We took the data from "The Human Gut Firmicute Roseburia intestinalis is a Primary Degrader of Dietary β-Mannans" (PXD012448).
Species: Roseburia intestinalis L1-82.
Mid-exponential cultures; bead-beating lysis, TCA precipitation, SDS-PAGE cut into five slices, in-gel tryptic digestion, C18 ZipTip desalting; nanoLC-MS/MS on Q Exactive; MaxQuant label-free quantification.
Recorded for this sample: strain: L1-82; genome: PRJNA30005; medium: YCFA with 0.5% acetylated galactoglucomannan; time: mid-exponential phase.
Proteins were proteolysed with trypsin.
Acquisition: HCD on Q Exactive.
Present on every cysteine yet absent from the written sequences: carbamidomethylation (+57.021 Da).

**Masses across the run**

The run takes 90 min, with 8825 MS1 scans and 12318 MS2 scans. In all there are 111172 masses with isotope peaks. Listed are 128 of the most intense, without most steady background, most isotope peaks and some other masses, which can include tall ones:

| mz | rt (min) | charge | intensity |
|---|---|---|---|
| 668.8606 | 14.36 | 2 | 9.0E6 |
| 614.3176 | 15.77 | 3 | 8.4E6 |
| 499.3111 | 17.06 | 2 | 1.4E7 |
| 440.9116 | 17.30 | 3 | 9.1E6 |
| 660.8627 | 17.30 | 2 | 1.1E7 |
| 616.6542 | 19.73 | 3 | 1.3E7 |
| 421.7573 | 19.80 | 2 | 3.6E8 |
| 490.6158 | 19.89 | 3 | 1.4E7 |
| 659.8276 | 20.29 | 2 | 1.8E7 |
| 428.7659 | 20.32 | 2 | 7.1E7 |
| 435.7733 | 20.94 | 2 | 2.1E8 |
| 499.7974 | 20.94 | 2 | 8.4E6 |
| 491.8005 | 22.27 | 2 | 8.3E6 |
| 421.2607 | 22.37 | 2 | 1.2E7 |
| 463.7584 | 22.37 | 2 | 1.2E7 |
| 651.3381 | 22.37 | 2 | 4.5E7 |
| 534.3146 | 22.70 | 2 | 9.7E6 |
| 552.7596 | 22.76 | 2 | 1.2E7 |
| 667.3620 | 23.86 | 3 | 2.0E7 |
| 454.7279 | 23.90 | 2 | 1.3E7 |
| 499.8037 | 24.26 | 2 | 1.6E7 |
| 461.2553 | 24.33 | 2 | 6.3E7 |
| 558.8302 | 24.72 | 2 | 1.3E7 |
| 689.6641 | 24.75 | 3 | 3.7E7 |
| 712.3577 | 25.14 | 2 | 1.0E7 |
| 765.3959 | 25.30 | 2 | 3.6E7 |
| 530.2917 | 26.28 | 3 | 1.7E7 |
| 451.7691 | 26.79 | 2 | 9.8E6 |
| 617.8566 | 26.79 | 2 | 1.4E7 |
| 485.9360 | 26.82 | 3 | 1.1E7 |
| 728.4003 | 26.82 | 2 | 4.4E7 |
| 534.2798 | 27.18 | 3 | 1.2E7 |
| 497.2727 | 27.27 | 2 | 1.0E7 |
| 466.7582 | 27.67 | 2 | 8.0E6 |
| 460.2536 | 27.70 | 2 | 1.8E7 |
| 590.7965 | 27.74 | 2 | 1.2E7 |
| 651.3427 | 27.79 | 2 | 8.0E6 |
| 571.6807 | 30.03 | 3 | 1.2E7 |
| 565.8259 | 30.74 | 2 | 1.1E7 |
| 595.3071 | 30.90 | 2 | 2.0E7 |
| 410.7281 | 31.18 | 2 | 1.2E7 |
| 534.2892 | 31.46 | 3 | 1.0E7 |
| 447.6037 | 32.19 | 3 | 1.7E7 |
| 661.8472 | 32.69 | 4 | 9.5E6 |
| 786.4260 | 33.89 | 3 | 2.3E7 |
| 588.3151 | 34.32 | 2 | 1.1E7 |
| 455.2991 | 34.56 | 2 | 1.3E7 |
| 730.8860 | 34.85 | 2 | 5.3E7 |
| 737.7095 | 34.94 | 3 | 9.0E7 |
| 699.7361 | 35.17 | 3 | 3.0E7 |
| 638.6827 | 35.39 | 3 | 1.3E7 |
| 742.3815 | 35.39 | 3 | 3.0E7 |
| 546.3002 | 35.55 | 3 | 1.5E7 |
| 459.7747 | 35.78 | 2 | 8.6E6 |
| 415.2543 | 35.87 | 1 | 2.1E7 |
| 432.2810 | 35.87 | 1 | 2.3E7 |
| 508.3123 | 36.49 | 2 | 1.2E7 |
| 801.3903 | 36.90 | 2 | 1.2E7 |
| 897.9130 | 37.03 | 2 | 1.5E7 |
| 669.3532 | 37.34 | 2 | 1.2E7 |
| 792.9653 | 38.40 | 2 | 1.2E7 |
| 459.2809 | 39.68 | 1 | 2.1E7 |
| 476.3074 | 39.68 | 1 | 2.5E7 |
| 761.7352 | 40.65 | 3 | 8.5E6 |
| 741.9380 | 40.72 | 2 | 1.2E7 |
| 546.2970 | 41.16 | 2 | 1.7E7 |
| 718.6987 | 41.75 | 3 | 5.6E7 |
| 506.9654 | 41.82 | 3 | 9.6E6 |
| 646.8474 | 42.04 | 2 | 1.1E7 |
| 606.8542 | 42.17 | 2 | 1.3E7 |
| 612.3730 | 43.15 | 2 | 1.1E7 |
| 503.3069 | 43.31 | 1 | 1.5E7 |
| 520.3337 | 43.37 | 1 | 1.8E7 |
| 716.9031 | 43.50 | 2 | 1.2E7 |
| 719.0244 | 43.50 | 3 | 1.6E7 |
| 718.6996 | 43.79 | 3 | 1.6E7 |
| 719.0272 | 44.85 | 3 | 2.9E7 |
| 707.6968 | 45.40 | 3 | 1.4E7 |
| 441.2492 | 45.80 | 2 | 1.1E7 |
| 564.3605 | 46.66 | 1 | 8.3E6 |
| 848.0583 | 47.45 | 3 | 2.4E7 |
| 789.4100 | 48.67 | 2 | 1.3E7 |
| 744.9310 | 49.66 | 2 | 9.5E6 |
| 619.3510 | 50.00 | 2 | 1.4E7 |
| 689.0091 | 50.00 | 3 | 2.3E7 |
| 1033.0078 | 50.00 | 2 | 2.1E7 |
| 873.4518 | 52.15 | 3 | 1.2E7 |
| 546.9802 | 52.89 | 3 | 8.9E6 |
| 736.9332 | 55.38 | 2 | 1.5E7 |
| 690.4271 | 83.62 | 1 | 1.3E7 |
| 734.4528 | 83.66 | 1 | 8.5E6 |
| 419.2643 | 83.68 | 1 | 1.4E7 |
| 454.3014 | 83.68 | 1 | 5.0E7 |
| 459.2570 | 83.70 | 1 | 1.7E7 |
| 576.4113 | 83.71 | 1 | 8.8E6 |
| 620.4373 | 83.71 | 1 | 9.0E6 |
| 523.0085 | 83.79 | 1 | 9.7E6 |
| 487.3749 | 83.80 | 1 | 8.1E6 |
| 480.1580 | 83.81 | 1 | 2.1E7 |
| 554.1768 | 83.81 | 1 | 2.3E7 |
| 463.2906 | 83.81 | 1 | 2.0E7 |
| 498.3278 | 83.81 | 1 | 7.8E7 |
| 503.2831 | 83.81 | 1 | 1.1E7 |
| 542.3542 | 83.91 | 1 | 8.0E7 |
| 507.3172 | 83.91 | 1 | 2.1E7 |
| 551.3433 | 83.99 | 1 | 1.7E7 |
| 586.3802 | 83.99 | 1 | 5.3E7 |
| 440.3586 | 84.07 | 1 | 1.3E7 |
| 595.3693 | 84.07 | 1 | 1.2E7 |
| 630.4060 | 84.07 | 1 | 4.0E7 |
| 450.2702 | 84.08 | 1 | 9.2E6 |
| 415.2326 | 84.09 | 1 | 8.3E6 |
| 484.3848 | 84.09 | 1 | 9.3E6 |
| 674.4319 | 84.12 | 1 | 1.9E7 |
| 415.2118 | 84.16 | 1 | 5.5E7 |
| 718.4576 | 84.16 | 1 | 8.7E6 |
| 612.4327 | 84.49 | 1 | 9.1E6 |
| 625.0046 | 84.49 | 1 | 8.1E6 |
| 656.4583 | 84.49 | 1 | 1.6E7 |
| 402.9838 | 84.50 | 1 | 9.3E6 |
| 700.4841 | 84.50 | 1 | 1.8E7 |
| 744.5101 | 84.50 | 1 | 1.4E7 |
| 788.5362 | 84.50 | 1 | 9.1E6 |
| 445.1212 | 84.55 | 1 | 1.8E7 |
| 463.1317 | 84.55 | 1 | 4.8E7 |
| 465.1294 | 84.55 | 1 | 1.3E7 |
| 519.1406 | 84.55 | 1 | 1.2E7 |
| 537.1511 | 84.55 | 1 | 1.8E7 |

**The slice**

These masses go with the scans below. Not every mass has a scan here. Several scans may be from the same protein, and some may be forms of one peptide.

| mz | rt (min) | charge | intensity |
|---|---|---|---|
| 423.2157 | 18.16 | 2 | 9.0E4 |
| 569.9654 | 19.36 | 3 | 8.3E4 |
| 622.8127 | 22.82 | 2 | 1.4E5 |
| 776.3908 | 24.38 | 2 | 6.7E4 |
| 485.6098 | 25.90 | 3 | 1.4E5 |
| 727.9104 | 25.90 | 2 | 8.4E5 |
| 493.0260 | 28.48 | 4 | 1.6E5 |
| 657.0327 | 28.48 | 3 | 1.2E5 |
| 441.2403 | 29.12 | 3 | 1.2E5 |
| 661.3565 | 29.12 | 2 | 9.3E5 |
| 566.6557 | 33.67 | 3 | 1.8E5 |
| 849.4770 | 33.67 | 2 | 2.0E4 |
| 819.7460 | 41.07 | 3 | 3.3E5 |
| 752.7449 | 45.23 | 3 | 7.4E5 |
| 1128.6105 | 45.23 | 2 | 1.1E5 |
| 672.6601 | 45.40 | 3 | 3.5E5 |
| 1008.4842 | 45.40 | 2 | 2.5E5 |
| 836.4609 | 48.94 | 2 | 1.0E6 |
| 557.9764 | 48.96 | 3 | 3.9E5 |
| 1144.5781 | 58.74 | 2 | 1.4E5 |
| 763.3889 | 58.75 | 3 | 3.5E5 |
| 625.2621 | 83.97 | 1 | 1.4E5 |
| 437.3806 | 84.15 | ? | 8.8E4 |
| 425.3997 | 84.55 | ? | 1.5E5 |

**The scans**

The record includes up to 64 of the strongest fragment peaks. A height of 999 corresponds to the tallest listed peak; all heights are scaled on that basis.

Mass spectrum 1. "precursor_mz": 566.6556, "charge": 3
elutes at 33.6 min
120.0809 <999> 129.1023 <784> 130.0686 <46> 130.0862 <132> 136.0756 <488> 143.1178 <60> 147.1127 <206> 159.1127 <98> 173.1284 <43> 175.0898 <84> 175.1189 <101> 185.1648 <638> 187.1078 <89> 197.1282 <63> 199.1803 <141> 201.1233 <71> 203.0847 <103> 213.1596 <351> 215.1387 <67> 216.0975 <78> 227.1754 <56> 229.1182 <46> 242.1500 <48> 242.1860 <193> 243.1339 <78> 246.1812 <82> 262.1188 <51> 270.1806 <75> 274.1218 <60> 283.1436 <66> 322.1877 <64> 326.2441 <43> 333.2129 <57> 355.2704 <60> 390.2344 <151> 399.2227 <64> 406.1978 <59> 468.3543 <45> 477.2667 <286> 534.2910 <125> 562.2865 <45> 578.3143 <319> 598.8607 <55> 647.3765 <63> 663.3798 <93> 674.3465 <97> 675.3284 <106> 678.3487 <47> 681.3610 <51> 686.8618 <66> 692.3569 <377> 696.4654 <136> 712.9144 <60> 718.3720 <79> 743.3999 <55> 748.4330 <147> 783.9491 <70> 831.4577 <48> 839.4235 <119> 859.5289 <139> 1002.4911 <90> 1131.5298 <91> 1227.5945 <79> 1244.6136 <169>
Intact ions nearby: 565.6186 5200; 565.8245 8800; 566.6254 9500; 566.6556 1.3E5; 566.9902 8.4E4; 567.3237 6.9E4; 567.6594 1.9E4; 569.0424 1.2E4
Peak labels: 147.1127 y1; 246.1812 y2; 333.2129 y3; 390.2344 y4; 477.2667 y5; 578.3143 y6; 692.3569 y7; 839.4235 y8; 1002.4911 y9; 1131.5298 y10; 1244.6136 y11; 686.8618 y12^2; 743.3999 y13^2; 213.1596 b2; 326.2441 b3; 696.4654 b6; 859.5289 b7; 129.1023 y1-H2O; 130.0862 y1-NH3; 187.1078 y4-NH3^2; 674.3465 y7-H2O; 675.3284 y7-NH3; 1227.5945 y11-NH3; 678.3487 y12-NH3^2; 718.3720 b13-NH3^2; 185.1648 a2; 199.1803 LI-CO internal; 215.1387 LE-CO internal; 216.0975 NT internal; 227.1754 LI internal; 242.1860 IK internal; 243.1339 LE internal; 262.1188 FN internal; 355.2704 LIK internal; 406.1978 LEY internal; 468.3543 LIKL internal; 534.2910 KLEY internal; 120.0809 imm(F); 136.0756 imm(Y)
Ranked matches:
1. VLIKLEYFNTSGSVK (prob. 99%)

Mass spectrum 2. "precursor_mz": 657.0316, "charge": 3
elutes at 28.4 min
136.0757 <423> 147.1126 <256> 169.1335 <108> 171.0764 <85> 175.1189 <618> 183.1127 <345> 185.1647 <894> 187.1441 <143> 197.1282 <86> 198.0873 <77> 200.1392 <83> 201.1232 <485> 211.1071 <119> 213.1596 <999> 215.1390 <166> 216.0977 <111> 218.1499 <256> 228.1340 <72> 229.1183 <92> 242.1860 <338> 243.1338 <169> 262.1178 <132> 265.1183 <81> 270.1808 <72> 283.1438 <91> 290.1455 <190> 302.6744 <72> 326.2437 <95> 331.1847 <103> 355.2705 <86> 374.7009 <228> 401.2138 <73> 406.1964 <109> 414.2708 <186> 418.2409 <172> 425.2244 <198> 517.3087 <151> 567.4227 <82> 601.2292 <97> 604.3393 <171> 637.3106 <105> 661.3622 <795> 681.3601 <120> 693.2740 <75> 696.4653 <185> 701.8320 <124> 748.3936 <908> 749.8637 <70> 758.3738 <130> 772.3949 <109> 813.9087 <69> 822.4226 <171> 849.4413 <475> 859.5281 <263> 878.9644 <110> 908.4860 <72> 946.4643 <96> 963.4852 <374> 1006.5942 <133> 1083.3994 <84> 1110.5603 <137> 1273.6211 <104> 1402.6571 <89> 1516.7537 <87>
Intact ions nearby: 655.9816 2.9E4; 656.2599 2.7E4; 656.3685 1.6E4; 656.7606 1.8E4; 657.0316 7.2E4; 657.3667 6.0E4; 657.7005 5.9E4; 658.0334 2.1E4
Relative to scan 1, this peptide measures about 271.13 Da heavier. Recurring here: that scan's b2, b3, b6 and b7. Shifted by that mass: that scan's y1 to 418.2409 (y3 here), y2 to 517.3087 (y4 here), y3 to 604.3393 (y5 here), y4 to 661.3622 (y6 here), y5 to 748.3936 (y7 here).
Peak labels: 175.1189 y1; 290.1455 y2; 418.2409 y3; 517.3087 y4; 604.3393 y5; 302.6744 y5^2; 661.3622 y6; 331.1847 y6^2; 748.3936 y7; 374.7009 y7^2; 849.4413 y8; 425.2244 y8^2; 963.4852 y9; 1110.5603 y10; 1273.6211 y11; 637.3106 y11^2; 1402.6571 y12; 701.8320 y12^2; 758.3738 y13^2; 822.4226 y14^2; 878.9644 y15^2; 213.1596 b2; 326.2437 b3; 567.4227 b5; 696.4653 b6; 859.5281 b7; 1006.5942 b8; 401.2138 y3-NH3; 946.4643 y9-NH3; 749.8637 y13-NH3^2; 813.9087 y14-NH3^2; 185.1647 a2; 198.0873 NT-H2O internal; 215.1390 LE-CO internal; 216.0977 NT internal; 242.1860 IK internal; 243.1338 LE internal; 262.1178 FN internal; 355.2705 LIK internal; 406.1964 LEY internal; 136.0757 imm(Y)
Ranked matches:
1. VLIKLEYFNTSGSVKDR (prob. 99%)

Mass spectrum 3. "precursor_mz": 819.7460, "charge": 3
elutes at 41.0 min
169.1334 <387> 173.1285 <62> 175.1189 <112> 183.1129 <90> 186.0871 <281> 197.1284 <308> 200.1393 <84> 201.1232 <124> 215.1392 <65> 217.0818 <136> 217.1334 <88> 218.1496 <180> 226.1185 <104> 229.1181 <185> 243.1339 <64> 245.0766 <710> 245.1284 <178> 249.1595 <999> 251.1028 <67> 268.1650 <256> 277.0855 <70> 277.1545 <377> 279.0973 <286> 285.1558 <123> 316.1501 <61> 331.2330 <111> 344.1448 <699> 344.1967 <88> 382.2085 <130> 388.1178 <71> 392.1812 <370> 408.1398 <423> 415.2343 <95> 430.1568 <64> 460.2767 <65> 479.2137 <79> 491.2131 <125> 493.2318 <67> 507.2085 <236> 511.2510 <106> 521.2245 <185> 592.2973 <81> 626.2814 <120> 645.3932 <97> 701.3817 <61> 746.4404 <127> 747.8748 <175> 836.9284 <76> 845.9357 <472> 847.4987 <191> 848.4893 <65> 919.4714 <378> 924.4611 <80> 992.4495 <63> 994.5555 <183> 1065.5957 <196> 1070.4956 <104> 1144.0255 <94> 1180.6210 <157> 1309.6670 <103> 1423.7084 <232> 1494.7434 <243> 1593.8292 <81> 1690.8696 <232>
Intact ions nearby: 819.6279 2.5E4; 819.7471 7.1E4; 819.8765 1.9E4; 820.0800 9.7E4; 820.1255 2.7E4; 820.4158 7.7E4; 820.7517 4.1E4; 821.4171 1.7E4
Peak labels: 218.1496 y2; 331.2330 y3; 460.2767 y4; 645.3932 y6; 746.4404 y7; 994.5555 y9; 1065.5957 y10; 1180.6210 y11; 1309.6670 y12; 1423.7084 y13; 1494.7434 y14; 747.8748 y14^2; 1690.8696 y16; 845.9357 y16^2; 919.4714 y17^2; 277.1545 b2; 392.1812 b3; 521.2245 b4; 200.1393 y2-H2O; 201.1232 y2-NH3; 836.9284 y16-H2O^2; 249.1595 a2; 493.2318 a4; 169.1334 PV-CO internal; 186.0871 AN internal; 197.1284 PV internal; 215.1392 EL-CO internal; 217.0818 DE-CO internal; 217.1334 FP-CO internal; 229.1181 EV internal; 243.1339 EL internal; 245.0766 DE internal; 245.1284 FP internal; 251.1028 YD-CO internal; 268.1650 PVA internal; 279.0973 YD internal; 285.1558 VAN internal; 344.1448 DEV internal; 344.1967 VFP internal; 382.2085 PVAN internal; 408.1398 YDE internal; 415.2343 FPVA internal; 430.1568 ANED internal; 491.2131 DEVF internal; 507.2085 YDEV internal; 511.2510 PVANE internal; 626.2814 PVANED internal
Ranked matches:
1. IYDEVFPVANEDAFTTGKELAK (prob. 99%)

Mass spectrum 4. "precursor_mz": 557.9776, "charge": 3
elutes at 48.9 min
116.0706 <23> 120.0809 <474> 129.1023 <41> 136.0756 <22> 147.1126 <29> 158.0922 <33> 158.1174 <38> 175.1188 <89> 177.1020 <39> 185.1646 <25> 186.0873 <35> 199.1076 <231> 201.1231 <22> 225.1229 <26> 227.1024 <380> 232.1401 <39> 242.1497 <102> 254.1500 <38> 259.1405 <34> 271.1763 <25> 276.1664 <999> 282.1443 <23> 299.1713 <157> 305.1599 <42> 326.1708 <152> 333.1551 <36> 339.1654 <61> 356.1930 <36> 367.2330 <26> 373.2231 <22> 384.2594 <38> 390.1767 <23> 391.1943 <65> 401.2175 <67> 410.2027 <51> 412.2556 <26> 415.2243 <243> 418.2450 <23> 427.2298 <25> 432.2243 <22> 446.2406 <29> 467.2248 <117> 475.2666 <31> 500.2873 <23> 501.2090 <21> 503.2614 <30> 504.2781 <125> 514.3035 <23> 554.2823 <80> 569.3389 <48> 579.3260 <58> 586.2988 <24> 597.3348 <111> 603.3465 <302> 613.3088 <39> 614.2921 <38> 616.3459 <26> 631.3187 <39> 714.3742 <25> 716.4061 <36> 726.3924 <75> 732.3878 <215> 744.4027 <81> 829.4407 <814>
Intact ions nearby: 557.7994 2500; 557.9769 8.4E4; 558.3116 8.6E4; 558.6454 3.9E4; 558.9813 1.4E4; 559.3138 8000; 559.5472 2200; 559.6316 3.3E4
Peak labels: 175.1188 y1; 276.1664 y2; 391.1943 y3; 504.2781 y4; 603.3465 y5; 732.3878 y6; 829.4407 y7; 415.2243 y7^2; 242.1497 b2; 299.1713 b3; 412.2556 b4; 597.3348 b7; 744.4027 b8; 158.0922 y1-NH3; 259.1405 y2-NH3; 714.3742 y6-H2O; 225.1229 b2-NH3; 282.1443 b3-NH3; 579.3260 b7-H2O; 726.3924 b8-H2O; 271.1763 a3; 384.2594 a4; 569.3389 a7; 716.4061 a8; 186.0873 QG internal; 199.1076 PE-CO internal; 227.1024 PE internal; 326.1708 VPE internal; 333.1551 GAGF internal; 356.1930 QGIG internal; 401.2175 GFVP internal; 554.2823 PEVLD internal; 120.0809 imm(F)
Ranked matches:
1. IQGIGAGFVPEVLDTR (prob. 99%)

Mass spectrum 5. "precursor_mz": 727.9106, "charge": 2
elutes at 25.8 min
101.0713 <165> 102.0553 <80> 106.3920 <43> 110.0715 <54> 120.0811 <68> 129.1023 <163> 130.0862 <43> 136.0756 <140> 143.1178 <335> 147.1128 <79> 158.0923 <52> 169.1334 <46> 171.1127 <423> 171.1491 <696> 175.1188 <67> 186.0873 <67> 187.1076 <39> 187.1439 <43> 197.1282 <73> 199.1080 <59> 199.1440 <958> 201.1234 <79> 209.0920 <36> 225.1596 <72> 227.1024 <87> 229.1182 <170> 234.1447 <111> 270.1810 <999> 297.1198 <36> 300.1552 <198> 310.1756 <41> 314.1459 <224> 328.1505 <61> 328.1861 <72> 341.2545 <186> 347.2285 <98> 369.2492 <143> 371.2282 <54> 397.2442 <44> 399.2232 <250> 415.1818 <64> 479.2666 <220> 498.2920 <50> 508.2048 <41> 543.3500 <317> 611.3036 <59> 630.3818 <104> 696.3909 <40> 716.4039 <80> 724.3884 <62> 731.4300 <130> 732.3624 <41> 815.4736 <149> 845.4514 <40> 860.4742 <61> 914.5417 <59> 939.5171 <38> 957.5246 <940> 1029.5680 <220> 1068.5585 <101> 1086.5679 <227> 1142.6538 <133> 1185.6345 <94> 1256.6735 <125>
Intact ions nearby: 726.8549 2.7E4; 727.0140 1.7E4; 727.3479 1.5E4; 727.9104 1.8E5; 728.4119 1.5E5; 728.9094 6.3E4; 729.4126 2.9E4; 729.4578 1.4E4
Peak labels: 147.1128 y1; 234.1447 y2; 347.2285 y3; 543.3500 y5; 630.3818 y6; 731.4300 y7; 860.4742 y8; 957.5246 y9; 479.2666 y9^2; 1086.5679 y10; 1185.6345 y11; 1256.6735 y12; 199.1440 b2; 270.1810 b3; 369.2492 b4; 498.2920 b5; 724.3884 b7; 129.1023 y1-H2O; 130.0862 y1-NH3; 939.5171 y9-H2O; 1068.5585 y10-H2O; 171.1491 a2; 341.2545 a4; 696.3909 a7; 143.1178 VA-CO internal; 169.1334 PV-CO internal; 171.1127 VA internal; 197.1282 PV internal; 199.1080 EP-CO internal; 201.1234 LS internal; 209.0920 EP-H2O internal; 227.1024 EP internal; 229.1182 VE internal; 300.1552 AVE internal; 328.1505 PET internal; 397.2442 SPVL internal; 399.2232 VAVE internal; 415.1818 PETS internal; 611.3036 PETSPV internal; 102.0553 imm(E)
Ranked matches:
1. VVAVEPETSPVLSK (prob. 99%)

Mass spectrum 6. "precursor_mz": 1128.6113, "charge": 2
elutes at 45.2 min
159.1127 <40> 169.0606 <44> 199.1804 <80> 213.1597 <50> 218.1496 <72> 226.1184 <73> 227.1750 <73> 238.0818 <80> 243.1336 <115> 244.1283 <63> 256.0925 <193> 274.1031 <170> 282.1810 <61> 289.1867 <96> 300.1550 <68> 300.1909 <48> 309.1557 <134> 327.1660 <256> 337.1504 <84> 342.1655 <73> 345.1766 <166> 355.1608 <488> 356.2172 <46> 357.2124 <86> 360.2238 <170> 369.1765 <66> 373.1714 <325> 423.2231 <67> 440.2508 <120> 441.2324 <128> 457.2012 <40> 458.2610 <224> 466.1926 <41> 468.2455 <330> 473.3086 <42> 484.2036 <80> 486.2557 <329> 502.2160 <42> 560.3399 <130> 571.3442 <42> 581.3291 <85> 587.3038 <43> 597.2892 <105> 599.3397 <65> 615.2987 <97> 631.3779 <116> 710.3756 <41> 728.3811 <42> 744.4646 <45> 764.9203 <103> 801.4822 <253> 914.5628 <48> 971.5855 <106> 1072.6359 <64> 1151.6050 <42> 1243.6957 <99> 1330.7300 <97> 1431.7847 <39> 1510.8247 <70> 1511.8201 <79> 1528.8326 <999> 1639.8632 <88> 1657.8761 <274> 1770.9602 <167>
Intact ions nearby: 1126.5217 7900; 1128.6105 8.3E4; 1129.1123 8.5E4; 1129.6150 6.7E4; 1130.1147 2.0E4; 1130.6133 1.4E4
Peak labels: 218.1496 y2; 289.1867 y3; 360.2238 y4; 473.3086 y5; 560.3399 y6; 631.3779 y7; 744.4646 y8; 801.4822 y9; 914.5628 y10; 971.5855 y11; 1072.6359 y12; 1243.6957 y14; 1330.7300 y15; 1431.7847 y16; 1528.8326 y17; 764.9203 y17^2; 1657.8761 y18; 1770.9602 y19; 274.1031 b3; 373.1714 b4; 486.2557 b5; 599.3397 b6; 728.3811 b7; 1510.8247 y17-H2O; 1639.8632 y18-H2O; 169.0606 b2-H2O; 256.0925 b3-H2O; 355.1608 b4-H2O; 468.2455 b5-H2O; 581.3291 b6-H2O; 710.3756 b7-H2O; 345.1766 a4; 458.2610 a5; 571.3442 a6; 199.1804 II-CO internal; 213.1597 VI internal; 226.1184 GSV-H2O internal; 227.1750 II internal; 243.1336 IE internal; 244.1283 GSV internal; 282.1810 SVI-H2O internal; 300.1909 SVI internal; 356.2172 IIE internal; 357.2124 GSVI internal; 441.2324 IEPT internal; 457.2012 PTSGN internal; 1511.8201 y17-H2O 13C
Ranked matches:
1. EGSVIIEPTSGNTGIGLASIAAAK (prob. 99%)

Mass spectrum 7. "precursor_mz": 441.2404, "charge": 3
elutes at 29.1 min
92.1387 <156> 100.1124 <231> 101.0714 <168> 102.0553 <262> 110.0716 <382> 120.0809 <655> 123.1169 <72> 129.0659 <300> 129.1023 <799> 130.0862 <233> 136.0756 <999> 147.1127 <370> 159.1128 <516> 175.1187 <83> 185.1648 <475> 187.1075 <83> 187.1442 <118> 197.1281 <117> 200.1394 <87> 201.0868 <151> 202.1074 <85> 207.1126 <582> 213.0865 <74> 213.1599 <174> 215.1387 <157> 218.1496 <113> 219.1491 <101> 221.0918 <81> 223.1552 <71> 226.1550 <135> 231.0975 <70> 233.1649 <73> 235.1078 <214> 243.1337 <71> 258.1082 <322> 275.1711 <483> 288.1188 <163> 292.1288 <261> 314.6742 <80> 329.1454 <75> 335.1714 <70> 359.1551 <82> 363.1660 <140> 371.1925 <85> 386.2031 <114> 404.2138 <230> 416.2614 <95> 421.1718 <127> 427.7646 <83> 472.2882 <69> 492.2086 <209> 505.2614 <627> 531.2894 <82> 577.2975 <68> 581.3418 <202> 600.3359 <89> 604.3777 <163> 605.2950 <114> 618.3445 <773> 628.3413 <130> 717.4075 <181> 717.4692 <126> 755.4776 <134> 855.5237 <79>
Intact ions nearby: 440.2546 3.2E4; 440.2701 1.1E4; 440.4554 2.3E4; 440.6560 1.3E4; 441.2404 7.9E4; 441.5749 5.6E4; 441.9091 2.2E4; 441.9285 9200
Peak labels: 147.1127 y1; 218.1496 y2; 275.1711 y3; 404.2138 y4; 505.2614 y5; 618.3445 y6; 717.4075 y7; 235.1078 b2; 292.1288 b3; 363.1660 b4; 492.2086 b5; 605.2950 b6; 129.1023 y1-H2O; 130.0862 y1-NH3; 200.1394 y2-H2O; 386.2031 y4-H2O; 600.3359 y6-H2O; 207.1126 a2; 335.1714 a4; 577.2975 a6; 101.0714 GA-CO internal; 129.0659 GA internal; 185.1648 IV-CO internal; 187.1442 LT-CO internal; 197.1281 LT-H2O internal; 201.0868 AE internal; 213.0865 TE-H2O internal; 213.1599 IV internal; 215.1387 LT internal; 221.0918 YG internal; 231.0975 TE internal; 243.1337 EI internal; 258.1082 GAE internal; 288.1188 TEG internal; 359.1551 TEGA internal; 371.1925 GAEI internal; 421.1718 YGAE internal; 102.0553 imm(E); 136.0756 imm(Y)
Ranked matches:
1. AYGAEIVLTEGAK (prob. 99%)

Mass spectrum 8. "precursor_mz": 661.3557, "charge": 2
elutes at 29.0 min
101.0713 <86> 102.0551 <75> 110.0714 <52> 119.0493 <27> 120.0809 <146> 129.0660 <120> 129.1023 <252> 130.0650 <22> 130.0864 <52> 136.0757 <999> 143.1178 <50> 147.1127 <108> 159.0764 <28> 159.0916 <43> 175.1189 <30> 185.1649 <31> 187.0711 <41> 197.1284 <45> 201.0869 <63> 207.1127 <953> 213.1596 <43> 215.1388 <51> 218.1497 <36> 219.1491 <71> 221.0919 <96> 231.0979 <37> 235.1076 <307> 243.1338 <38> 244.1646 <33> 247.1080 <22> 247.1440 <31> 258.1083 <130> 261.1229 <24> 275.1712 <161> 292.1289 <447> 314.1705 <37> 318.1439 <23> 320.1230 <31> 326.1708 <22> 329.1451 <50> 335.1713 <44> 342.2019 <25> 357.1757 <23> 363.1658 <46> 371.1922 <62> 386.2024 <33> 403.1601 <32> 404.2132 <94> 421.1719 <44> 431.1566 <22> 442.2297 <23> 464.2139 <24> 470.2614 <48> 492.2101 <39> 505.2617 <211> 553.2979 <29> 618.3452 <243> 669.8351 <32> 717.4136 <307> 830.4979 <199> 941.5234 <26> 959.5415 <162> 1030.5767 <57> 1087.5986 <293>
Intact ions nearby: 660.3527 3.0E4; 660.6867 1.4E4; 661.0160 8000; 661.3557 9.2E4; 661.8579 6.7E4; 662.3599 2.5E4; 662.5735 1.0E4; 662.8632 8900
The same neutral mass as scan 7, in a different charge state and at about the same time. Recurring here: that scan's b5, y1, y2, y3, y4, y5, y6 and y7.
Peak labels: 147.1127 y1; 218.1497 y2; 275.1712 y3; 404.2132 y4; 505.2617 y5; 618.3452 y6; 717.4136 y7; 830.4979 y8; 959.5415 y9; 1030.5767 y10; 1087.5986 y11; 235.1076 b2; 292.1289 b3; 363.1658 b4; 492.2101 b5; 129.1023 y1-H2O; 130.0864 y1-NH3; 386.2024 y4-H2O; 941.5234 y9-H2O; 207.1127 a2; 335.1713 a4; 464.2139 a5; 101.0713 GA-CO internal; 129.0660 GA internal; 159.0764 EG-CO internal; 185.1649 IV-CO internal; 187.0711 EG internal; 197.1284 LT-H2O internal; 201.0869 AE internal; 213.1596 IV internal; 215.1388 LT internal; 221.0919 YG internal; 231.0979 TE internal; 243.1338 EI internal; 258.1083 GAE internal; 314.1705 AEI internal; 342.2019 EIV internal; 371.1922 GAEI internal; 421.1719 YGAE internal; 102.0551 imm(E); 136.0757 imm(Y)
Ranked matches:
1. AYGAEIVLTEGAK (prob. 99%)

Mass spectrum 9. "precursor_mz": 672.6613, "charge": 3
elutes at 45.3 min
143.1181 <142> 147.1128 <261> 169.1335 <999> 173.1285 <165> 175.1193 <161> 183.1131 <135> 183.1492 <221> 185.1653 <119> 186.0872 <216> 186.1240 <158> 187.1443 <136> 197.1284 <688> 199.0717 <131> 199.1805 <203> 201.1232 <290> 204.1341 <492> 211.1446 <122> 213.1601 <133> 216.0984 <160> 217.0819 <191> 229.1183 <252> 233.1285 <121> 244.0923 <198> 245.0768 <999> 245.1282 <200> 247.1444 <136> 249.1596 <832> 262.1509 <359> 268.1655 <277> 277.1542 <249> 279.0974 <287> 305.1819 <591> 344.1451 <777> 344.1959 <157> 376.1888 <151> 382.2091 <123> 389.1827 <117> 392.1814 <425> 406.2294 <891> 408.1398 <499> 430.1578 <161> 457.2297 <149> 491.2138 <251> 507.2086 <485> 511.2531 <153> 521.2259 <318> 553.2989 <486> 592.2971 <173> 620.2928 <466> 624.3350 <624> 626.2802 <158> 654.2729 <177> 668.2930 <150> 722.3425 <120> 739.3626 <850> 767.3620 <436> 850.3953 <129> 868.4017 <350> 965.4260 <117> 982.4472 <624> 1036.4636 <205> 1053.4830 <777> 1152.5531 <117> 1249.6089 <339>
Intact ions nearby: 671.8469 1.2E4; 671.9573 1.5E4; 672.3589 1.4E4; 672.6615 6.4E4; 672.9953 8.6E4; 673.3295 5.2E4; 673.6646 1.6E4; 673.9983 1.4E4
Relative to scan 3, this peptide measures about 441.25 Da lighter. Recurring here: scan 3's b2, b3 and b4. Moved by the same mass: that scan's y6 to 204.1341 (y2 here), y7 to 305.1819 (y3 here), y9 to 553.2989 (y5 here), y10 to 624.3350 (y6 here), y11 to 739.3626 (y7 here).
Peak labels: 147.1128 y1; 204.1341 y2; 305.1819 y3; 406.2294 y4; 553.2989 y5; 624.3350 y6; 739.3626 y7; 868.4017 y8; 982.4472 y9; 1053.4830 y10; 1152.5531 y11; 1249.6089 y12; 277.1542 b2; 392.1814 b3; 521.2259 b4; 620.2928 b5; 767.3620 b6; 186.1240 y2-H2O; 722.3425 y7-NH3; 850.3953 y8-H2O; 965.4260 y9-NH3; 1036.4636 y10-NH3; 249.1596 a2; 592.2971 a5; 169.1335 PV-CO internal; 186.0872 AN internal; 197.1284 PV internal; 201.1232 EV-CO internal; 216.0984 NE-CO internal; 217.0819 DE-CO internal; 229.1183 EV internal; 244.0923 NE internal; 245.0768 DE internal; 245.1282 FP internal; 247.1444 VF internal; 268.1655 PVA internal; 279.0974 YD internal; 344.1451 DEV internal; 344.1959 VFP internal; 376.1888 EVF internal; 382.2091 PVAN internal; 408.1398 YDE internal; 430.1578 ANED internal; 491.2138 DEVF internal; 507.2086 YDEV internal; 511.2531 PVANE internal; 626.2802 PVANED internal
Ranked matches:
1. IYDEVFPVANEDAFTTGK (prob. 99%)

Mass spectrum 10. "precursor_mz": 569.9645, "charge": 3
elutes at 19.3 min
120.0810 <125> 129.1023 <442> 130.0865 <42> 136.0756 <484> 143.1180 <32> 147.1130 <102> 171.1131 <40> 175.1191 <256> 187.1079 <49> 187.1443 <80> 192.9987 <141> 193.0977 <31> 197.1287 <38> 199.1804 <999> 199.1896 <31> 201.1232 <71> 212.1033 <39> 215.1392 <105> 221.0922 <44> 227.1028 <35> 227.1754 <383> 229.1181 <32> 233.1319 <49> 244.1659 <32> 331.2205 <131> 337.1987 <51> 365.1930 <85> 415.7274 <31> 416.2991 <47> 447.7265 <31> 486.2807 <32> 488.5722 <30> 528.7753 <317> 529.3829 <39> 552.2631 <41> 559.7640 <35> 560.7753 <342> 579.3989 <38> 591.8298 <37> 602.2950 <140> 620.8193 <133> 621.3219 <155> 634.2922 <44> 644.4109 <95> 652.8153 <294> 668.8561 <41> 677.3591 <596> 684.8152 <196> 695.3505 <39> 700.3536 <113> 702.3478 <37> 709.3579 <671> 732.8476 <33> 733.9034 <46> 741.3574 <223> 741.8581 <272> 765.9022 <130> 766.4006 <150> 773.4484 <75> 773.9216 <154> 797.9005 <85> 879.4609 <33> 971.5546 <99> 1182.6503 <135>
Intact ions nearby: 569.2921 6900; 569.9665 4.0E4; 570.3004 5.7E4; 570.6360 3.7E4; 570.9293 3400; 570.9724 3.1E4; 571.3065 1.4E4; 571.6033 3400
Peak labels: 175.1191 y1; 331.2205 y2; 447.7265 y7^2; 560.7753 y9^2; 634.2922 y10^2; 684.8152 y11^2; 741.3574 y12^2; 797.9005 y13^2; 227.1754 b2; 415.7274 y7-CH4SO^2; 528.7753 y9-CH4SO^2; 552.2631 y9-NH3^2; 602.2950 y10-CH4SO^2; 652.8153 y11-CH4SO^2; 709.3579 y12-CH4SO^2; 732.8476 y12-NH3^2; 765.9022 y13-CH4SO^2; 199.1804 a2; 741.8581 y12^2 13C; 766.4006 y13-CH4SO^2 13C
Ranked matches:
1. IILTM(ox)PETM(ox)SVERR (prob. 99%)

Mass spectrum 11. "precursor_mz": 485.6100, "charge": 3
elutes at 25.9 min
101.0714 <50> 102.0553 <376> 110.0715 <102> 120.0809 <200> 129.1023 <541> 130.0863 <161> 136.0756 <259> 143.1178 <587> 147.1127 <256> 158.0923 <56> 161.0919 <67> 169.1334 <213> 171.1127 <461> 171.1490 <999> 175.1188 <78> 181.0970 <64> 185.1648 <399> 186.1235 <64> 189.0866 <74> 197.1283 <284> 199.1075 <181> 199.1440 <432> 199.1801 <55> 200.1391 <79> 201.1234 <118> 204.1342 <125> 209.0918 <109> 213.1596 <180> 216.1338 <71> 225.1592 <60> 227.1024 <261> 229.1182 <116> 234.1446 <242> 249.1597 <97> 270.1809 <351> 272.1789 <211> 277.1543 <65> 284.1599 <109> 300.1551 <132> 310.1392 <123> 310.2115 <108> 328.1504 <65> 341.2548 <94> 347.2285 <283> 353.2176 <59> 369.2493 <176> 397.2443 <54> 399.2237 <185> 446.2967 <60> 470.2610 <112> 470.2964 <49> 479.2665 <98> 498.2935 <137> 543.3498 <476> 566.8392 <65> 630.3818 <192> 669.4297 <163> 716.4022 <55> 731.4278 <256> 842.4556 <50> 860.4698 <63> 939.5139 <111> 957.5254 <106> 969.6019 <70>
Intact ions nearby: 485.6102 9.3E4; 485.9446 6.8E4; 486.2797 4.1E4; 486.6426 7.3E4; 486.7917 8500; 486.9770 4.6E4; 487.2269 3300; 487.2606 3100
The same neutral mass as scan 5, at another charge and at about the same time. Shared peaks include that scan's y2, y3, y5, y6, y7, y8, y9 and y9^2.
Peak labels: 147.1127 y1; 234.1446 y2; 347.2285 y3; 446.2967 y4; 543.3498 y5; 272.1789 y5^2; 630.3818 y6; 731.4278 y7; 860.4698 y8; 957.5254 y9; 479.2665 y9^2; 199.1440 b2; 270.1809 b3; 369.2493 b4; 498.2935 b5; 129.1023 y1-H2O; 130.0863 y1-NH3; 216.1338 y2-H2O; 842.4556 y8-H2O; 939.5139 y9-H2O; 470.2610 y9-H2O^2; 171.1490 a2; 341.2548 a4; 470.2964 a5; 143.1178 VA-CO internal; 161.0919 TS-CO internal; 169.1334 PV-CO internal; 171.1127 VA internal; 185.1648 VL-CO internal; 189.0866 TS internal; 197.1283 PV internal; 199.1075 EP-CO internal; 201.1234 LS internal; 209.0918 EP-H2O internal; 213.1596 VL internal; 227.1024 EP internal; 229.1182 VE internal; 284.1599 SPV internal; 300.1551 AVE internal; 310.1392 PET-H2O internal; 310.2115 PVL internal; 328.1504 PET internal; 397.2443 SPVL internal; 399.2237 VAVE internal; 102.0553 imm(E)
Ranked matches:
1. VVAVEPETSPVLSK (prob. 99%)

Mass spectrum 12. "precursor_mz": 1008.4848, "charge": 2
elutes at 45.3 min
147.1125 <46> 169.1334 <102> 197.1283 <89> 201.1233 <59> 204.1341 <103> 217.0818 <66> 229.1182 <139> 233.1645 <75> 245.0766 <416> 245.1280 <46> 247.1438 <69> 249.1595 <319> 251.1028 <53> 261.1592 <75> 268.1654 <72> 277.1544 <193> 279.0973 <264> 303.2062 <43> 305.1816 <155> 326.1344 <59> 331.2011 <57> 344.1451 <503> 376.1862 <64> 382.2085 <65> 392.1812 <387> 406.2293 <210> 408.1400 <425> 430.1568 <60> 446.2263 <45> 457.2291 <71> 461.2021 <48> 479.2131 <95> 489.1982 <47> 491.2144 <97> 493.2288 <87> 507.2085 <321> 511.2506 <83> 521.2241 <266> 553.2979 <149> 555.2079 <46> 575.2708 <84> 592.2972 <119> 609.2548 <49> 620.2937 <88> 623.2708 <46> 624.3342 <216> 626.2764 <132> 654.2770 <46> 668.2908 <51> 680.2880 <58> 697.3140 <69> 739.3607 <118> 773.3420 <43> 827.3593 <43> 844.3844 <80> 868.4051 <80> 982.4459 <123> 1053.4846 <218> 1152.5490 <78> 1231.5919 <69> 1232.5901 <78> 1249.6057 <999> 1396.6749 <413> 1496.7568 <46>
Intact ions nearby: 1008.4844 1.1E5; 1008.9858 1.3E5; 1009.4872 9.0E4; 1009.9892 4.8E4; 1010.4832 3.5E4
The same neutral mass as scan 9, at another charge and at about the same time. Recurring here: scan 9's y5, y6, y7, y8, y9, y10, y11 and y12.
Peak labels: 147.1125 y1; 204.1341 y2; 305.1816 y3; 406.2293 y4; 553.2979 y5; 624.3342 y6; 739.3607 y7; 868.4051 y8; 982.4459 y9; 1053.4846 y10; 1152.5490 y11; 1249.6057 y12; 1396.6749 y13; 277.1544 b2; 392.1812 b3; 521.2241 b4; 620.2937 b5; 1231.5919 y12-H2O; 249.1595 a2; 493.2288 a4; 592.2972 a5; 169.1334 PV-CO internal; 197.1283 PV internal; 201.1233 EV-CO internal; 217.0818 DE-CO internal; 229.1182 EV internal; 245.0766 DE internal; 245.1280 FP internal; 247.1438 VF internal; 251.1028 YD-CO internal; 268.1654 PVA internal; 279.0973 YD internal; 326.1344 DEV-H2O internal; 344.1451 DEV internal; 376.1862 EVF internal; 382.2085 PVAN internal; 408.1400 YDE internal; 430.1568 ANED internal; 491.2144 DEVF internal; 507.2085 YDEV internal; 511.2506 PVANE internal; 626.2764 PVANED internal; 1232.5901 y12-H2O 13C
Ranked matches:
1. IYDEVFPVANEDAFTTGK (prob. 99%)

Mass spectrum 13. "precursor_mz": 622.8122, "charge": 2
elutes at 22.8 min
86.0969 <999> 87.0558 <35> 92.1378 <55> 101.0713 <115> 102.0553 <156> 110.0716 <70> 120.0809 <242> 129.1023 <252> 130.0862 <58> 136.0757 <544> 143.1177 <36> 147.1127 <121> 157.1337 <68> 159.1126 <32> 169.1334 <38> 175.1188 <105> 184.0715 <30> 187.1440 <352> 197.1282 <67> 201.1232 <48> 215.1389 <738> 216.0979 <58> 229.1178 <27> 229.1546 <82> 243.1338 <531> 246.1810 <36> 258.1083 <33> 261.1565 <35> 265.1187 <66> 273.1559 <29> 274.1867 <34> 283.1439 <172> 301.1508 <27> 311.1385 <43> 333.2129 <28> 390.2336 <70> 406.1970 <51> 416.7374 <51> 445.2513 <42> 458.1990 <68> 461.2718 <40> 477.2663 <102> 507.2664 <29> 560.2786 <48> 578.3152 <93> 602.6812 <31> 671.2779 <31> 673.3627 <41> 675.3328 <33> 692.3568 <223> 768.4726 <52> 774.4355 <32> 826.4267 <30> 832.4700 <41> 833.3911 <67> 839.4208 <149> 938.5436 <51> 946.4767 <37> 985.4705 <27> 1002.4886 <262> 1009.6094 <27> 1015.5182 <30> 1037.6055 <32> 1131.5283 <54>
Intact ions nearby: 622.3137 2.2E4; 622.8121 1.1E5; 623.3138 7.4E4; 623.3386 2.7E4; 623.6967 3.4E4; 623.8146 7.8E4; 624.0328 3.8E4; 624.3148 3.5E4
Relative to scan 1, the neutral mass is about 453.34 Da lighter. The peaks in common include scan 1's y3, y4, y5, y6, y7, y8, y9 and y10. Shifted by that mass: scan 1's b6 to 243.1338 (b2 here), b7 to 406.1970 (b3 here).
Peak labels: 147.1127 y1; 246.1810 y2; 333.2129 y3; 390.2336 y4; 477.2663 y5; 578.3152 y6; 692.3568 y7; 839.4208 y8; 1002.4886 y9; 1131.5283 y10; 243.1338 b2; 406.1970 b3; 129.1023 y1-H2O; 130.0862 y1-NH3; 229.1546 y2-NH3; 675.3328 y7-NH3; 985.4705 y9-NH3; 215.1389 a2; 216.0979 NT internal; 283.1439 YF-CO internal; 311.1385 YF internal; 86.0969 imm(L/I); 87.0558 imm(N); 102.0553 imm(E); 120.0809 imm(F); 136.0757 imm(Y)
Ranked matches:
1. LEYFNTSGSVK (prob. 99%)

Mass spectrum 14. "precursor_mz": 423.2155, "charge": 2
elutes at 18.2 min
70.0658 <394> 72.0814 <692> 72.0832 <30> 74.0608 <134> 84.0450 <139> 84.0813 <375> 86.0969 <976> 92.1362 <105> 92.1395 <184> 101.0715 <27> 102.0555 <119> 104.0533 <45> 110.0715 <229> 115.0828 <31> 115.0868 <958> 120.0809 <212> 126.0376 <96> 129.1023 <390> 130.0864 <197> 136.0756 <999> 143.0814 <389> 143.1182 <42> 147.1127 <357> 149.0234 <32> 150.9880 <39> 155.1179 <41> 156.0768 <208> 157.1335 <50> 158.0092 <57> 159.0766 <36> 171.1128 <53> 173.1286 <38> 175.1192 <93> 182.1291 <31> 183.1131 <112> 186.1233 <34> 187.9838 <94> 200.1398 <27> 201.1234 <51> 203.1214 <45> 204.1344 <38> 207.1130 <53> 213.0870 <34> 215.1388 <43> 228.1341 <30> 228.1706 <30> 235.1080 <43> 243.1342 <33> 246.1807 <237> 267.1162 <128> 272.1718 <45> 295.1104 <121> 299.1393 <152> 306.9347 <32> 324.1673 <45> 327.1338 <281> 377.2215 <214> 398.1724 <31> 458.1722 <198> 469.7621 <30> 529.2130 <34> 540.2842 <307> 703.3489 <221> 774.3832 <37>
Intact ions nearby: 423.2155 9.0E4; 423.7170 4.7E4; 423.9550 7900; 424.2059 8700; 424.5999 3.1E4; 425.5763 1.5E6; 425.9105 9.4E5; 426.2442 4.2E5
Peak labels: 147.1127 y1; 246.1807 y2; 377.2215 y3; 540.2842 y4; 703.3489 y5; 774.3832 y6; 143.0814 b2; 129.1023 y1-H2O; 130.0864 y1-NH3; 228.1706 y2-H2O; 115.0868 a2; 207.1130 AY-CO internal; 235.1080 AY internal; 267.1162 YM-CO internal; 295.1104 YM internal; 299.1393 YY-CO internal; 327.1338 YY internal; 398.1724 AYY internal; 458.1722 YYM internal; 529.2130 AYYM internal; 72.0814 imm(V); 84.0813 imm(K-NH3); 104.0533 imm(M); 136.0756 imm(Y)
Ranked matches:
1. AAYYMVK (prob. 99%)

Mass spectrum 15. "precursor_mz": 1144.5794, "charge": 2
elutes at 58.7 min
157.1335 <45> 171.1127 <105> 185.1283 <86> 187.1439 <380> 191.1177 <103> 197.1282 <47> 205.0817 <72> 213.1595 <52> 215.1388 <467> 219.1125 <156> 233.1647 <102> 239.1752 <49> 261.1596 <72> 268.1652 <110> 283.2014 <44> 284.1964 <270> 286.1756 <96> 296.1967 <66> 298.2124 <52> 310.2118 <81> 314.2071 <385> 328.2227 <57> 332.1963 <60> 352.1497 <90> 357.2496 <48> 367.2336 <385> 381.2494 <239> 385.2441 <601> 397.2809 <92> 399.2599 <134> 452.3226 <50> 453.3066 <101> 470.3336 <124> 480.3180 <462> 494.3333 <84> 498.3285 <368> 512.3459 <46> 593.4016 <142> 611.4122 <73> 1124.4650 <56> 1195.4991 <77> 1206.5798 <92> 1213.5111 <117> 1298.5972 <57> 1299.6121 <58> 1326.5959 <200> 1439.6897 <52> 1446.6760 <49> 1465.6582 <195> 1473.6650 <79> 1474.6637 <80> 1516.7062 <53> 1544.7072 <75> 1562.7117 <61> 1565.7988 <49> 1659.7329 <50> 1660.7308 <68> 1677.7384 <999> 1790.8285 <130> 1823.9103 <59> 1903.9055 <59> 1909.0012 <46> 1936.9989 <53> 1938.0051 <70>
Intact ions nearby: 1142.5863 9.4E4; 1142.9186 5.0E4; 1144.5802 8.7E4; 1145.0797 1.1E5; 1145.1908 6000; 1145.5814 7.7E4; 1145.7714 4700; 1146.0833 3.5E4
Peak labels: 205.0817 y2; 352.1497 y3; 1206.5798 y10; 1465.6582 y13; 1677.7384 y15; 1790.8285 y16; 1903.9055 y17; 215.1388 b2; 314.2071 b3; 385.2441 b4; 498.3285 b5; 611.4122 b6; 1823.9103 b17; 1936.9989 b18; 1659.7329 y15-H2O; 197.1282 b2-H2O; 296.1967 b3-H2O; 367.2336 b4-H2O; 480.3180 b5-H2O; 593.4016 b6-H2O; 187.1439 a2; 357.2496 a4; 470.3336 a5; 1909.0012 a18; 157.1335 AL-CO internal; 171.1127 VA internal; 185.1283 AL internal; 191.1177 FA-CO internal; 213.1595 IV internal; 219.1125 FA internal; 233.1647 LF-CO internal; 261.1596 LF internal; 268.1652 TAL-H2O internal; 284.1964 IVA internal; 286.1756 TAL internal; 298.2124 ALL internal; 332.1963 ALF internal; 397.2809 IVAL internal; 1660.7308 y15-H2O 13C; 1938.0051 b18 13C
Ranked matches:
1. TIVALLPDSGDRYYSTALFAD (prob. 99%)

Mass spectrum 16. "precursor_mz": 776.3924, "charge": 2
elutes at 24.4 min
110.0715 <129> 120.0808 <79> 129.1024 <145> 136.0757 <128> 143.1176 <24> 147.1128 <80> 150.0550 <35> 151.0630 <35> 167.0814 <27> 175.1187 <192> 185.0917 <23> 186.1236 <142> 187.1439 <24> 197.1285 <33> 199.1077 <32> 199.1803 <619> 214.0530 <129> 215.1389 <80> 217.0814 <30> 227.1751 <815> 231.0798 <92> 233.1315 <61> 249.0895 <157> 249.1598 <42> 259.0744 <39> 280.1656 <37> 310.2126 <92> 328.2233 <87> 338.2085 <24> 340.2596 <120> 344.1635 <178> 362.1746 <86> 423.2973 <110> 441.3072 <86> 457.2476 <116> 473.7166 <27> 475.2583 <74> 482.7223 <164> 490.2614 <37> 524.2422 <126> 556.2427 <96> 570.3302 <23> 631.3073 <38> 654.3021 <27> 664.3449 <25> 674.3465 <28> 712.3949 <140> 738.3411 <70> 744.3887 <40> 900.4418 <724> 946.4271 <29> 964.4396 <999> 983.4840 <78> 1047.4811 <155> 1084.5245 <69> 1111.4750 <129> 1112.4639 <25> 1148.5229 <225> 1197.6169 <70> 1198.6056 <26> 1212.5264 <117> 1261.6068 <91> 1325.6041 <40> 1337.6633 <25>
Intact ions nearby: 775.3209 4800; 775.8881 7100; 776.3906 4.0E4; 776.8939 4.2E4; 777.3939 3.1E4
Against scan 10, the neutral mass is about 156.10 Da lighter. The peaks in common include scan 10's b2 and y1. Shifted by that mass, divided by the ion's charge: scan 10's y9^2 to 482.7223 (y8^2 here), y10^2 to 556.2427 (y9^2 here).
Peak labels: 175.1187 y1; 490.2614 y4; 738.3411 y6; 964.4396 y8; 482.7223 y8^2; 1111.4750 y9; 556.2427 y9^2; 1212.5264 y10; 1325.6041 y11; 227.1751 b2; 340.2596 b3; 441.3072 b4; 674.3465 y6-CH4SO; 900.4418 y8-CH4SO; 946.4271 y8-H2O; 473.7166 y8-H2O^2; 1047.4811 y9-CH4SO; 524.2422 y9-CH4SO^2; 1148.5229 y10-CH4SO; 1261.6068 y11-CH4SO; 654.3021 y11-H2O^2; 423.2973 b4-H2O; 570.3302 b5-H2O; 199.1803 a2; 744.3887 p-CH4SO^2; 187.1439 LT-CO internal; 197.1285 LT-H2O internal; 215.1389 LT internal; 231.0798 TM(ox)-H2O internal; 249.0895 TM(ox) internal; 310.2126 ILT-H2O internal; 328.2233 ILT internal; 344.1635 LTM(ox)-H2O internal; 362.1746 LTM(ox) internal; 475.2583 ILTM(ox) internal
Ranked matches:
1. IILTM(ox)PETM(ox)SVER (prob. 99%)

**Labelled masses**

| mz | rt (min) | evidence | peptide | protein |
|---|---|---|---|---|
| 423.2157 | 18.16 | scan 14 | AAYYMVK | cysK |
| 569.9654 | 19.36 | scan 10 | IILTM(ox)PETM(ox)SVERR | cysK |
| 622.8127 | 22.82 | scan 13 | LEYFNTSGSVK | cysK |
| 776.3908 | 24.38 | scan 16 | IILTM(ox)PETM(ox)SVER | cysK |
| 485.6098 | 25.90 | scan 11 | VVAVEPETSPVLSK | cysK |
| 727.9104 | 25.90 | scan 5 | VVAVEPETSPVLSK | cysK |
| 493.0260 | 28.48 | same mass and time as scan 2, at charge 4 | VLIKLEYFNTSGSVKDR | cysK |
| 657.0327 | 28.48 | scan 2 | VLIKLEYFNTSGSVKDR | cysK |
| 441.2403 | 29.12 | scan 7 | AYGAEIVLTEGAK | cysK |
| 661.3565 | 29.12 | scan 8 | AYGAEIVLTEGAK | cysK |
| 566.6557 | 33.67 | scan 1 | VLIKLEYFNTSGSVK | cysK |
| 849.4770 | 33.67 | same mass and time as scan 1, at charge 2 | VLIKLEYFNTSGSVK | cysK |
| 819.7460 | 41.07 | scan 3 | IYDEVFPVANEDAFTTGKELAK | cysK |
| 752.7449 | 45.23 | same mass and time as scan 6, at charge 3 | EGSVIIEPTSGNTGIGLASIAAAK | cysK |
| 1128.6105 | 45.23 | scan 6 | EGSVIIEPTSGNTGIGLASIAAAK | cysK |
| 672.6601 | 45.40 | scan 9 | IYDEVFPVANEDAFTTGK | cysK |
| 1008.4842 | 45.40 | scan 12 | IYDEVFPVANEDAFTTGK | cysK |
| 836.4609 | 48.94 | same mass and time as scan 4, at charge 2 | IQGIGAGFVPEVLDTR | cysK |
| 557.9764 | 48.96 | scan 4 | IQGIGAGFVPEVLDTR | cysK |
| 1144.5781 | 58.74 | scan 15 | TIVALLPDSGDRYYSTALFAD | cysK |
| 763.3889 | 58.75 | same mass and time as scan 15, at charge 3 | TIVALLPDSGDRYYSTALFAD | cysK |
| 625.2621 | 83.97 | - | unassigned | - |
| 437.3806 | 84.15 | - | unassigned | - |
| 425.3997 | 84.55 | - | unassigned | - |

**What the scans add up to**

- Scans 1, 2, 3, 4, 5, 6, 7, 8, 9, 10, 11, 12, 13, 14, 15 and 16: 13 peptides of cysteine synthase (cysK, C7GAZ8). These scans cover residues 33-56, 66-89, 93-106, 111-123, 202-215, 223-260 and 290-310 of its 310 residues.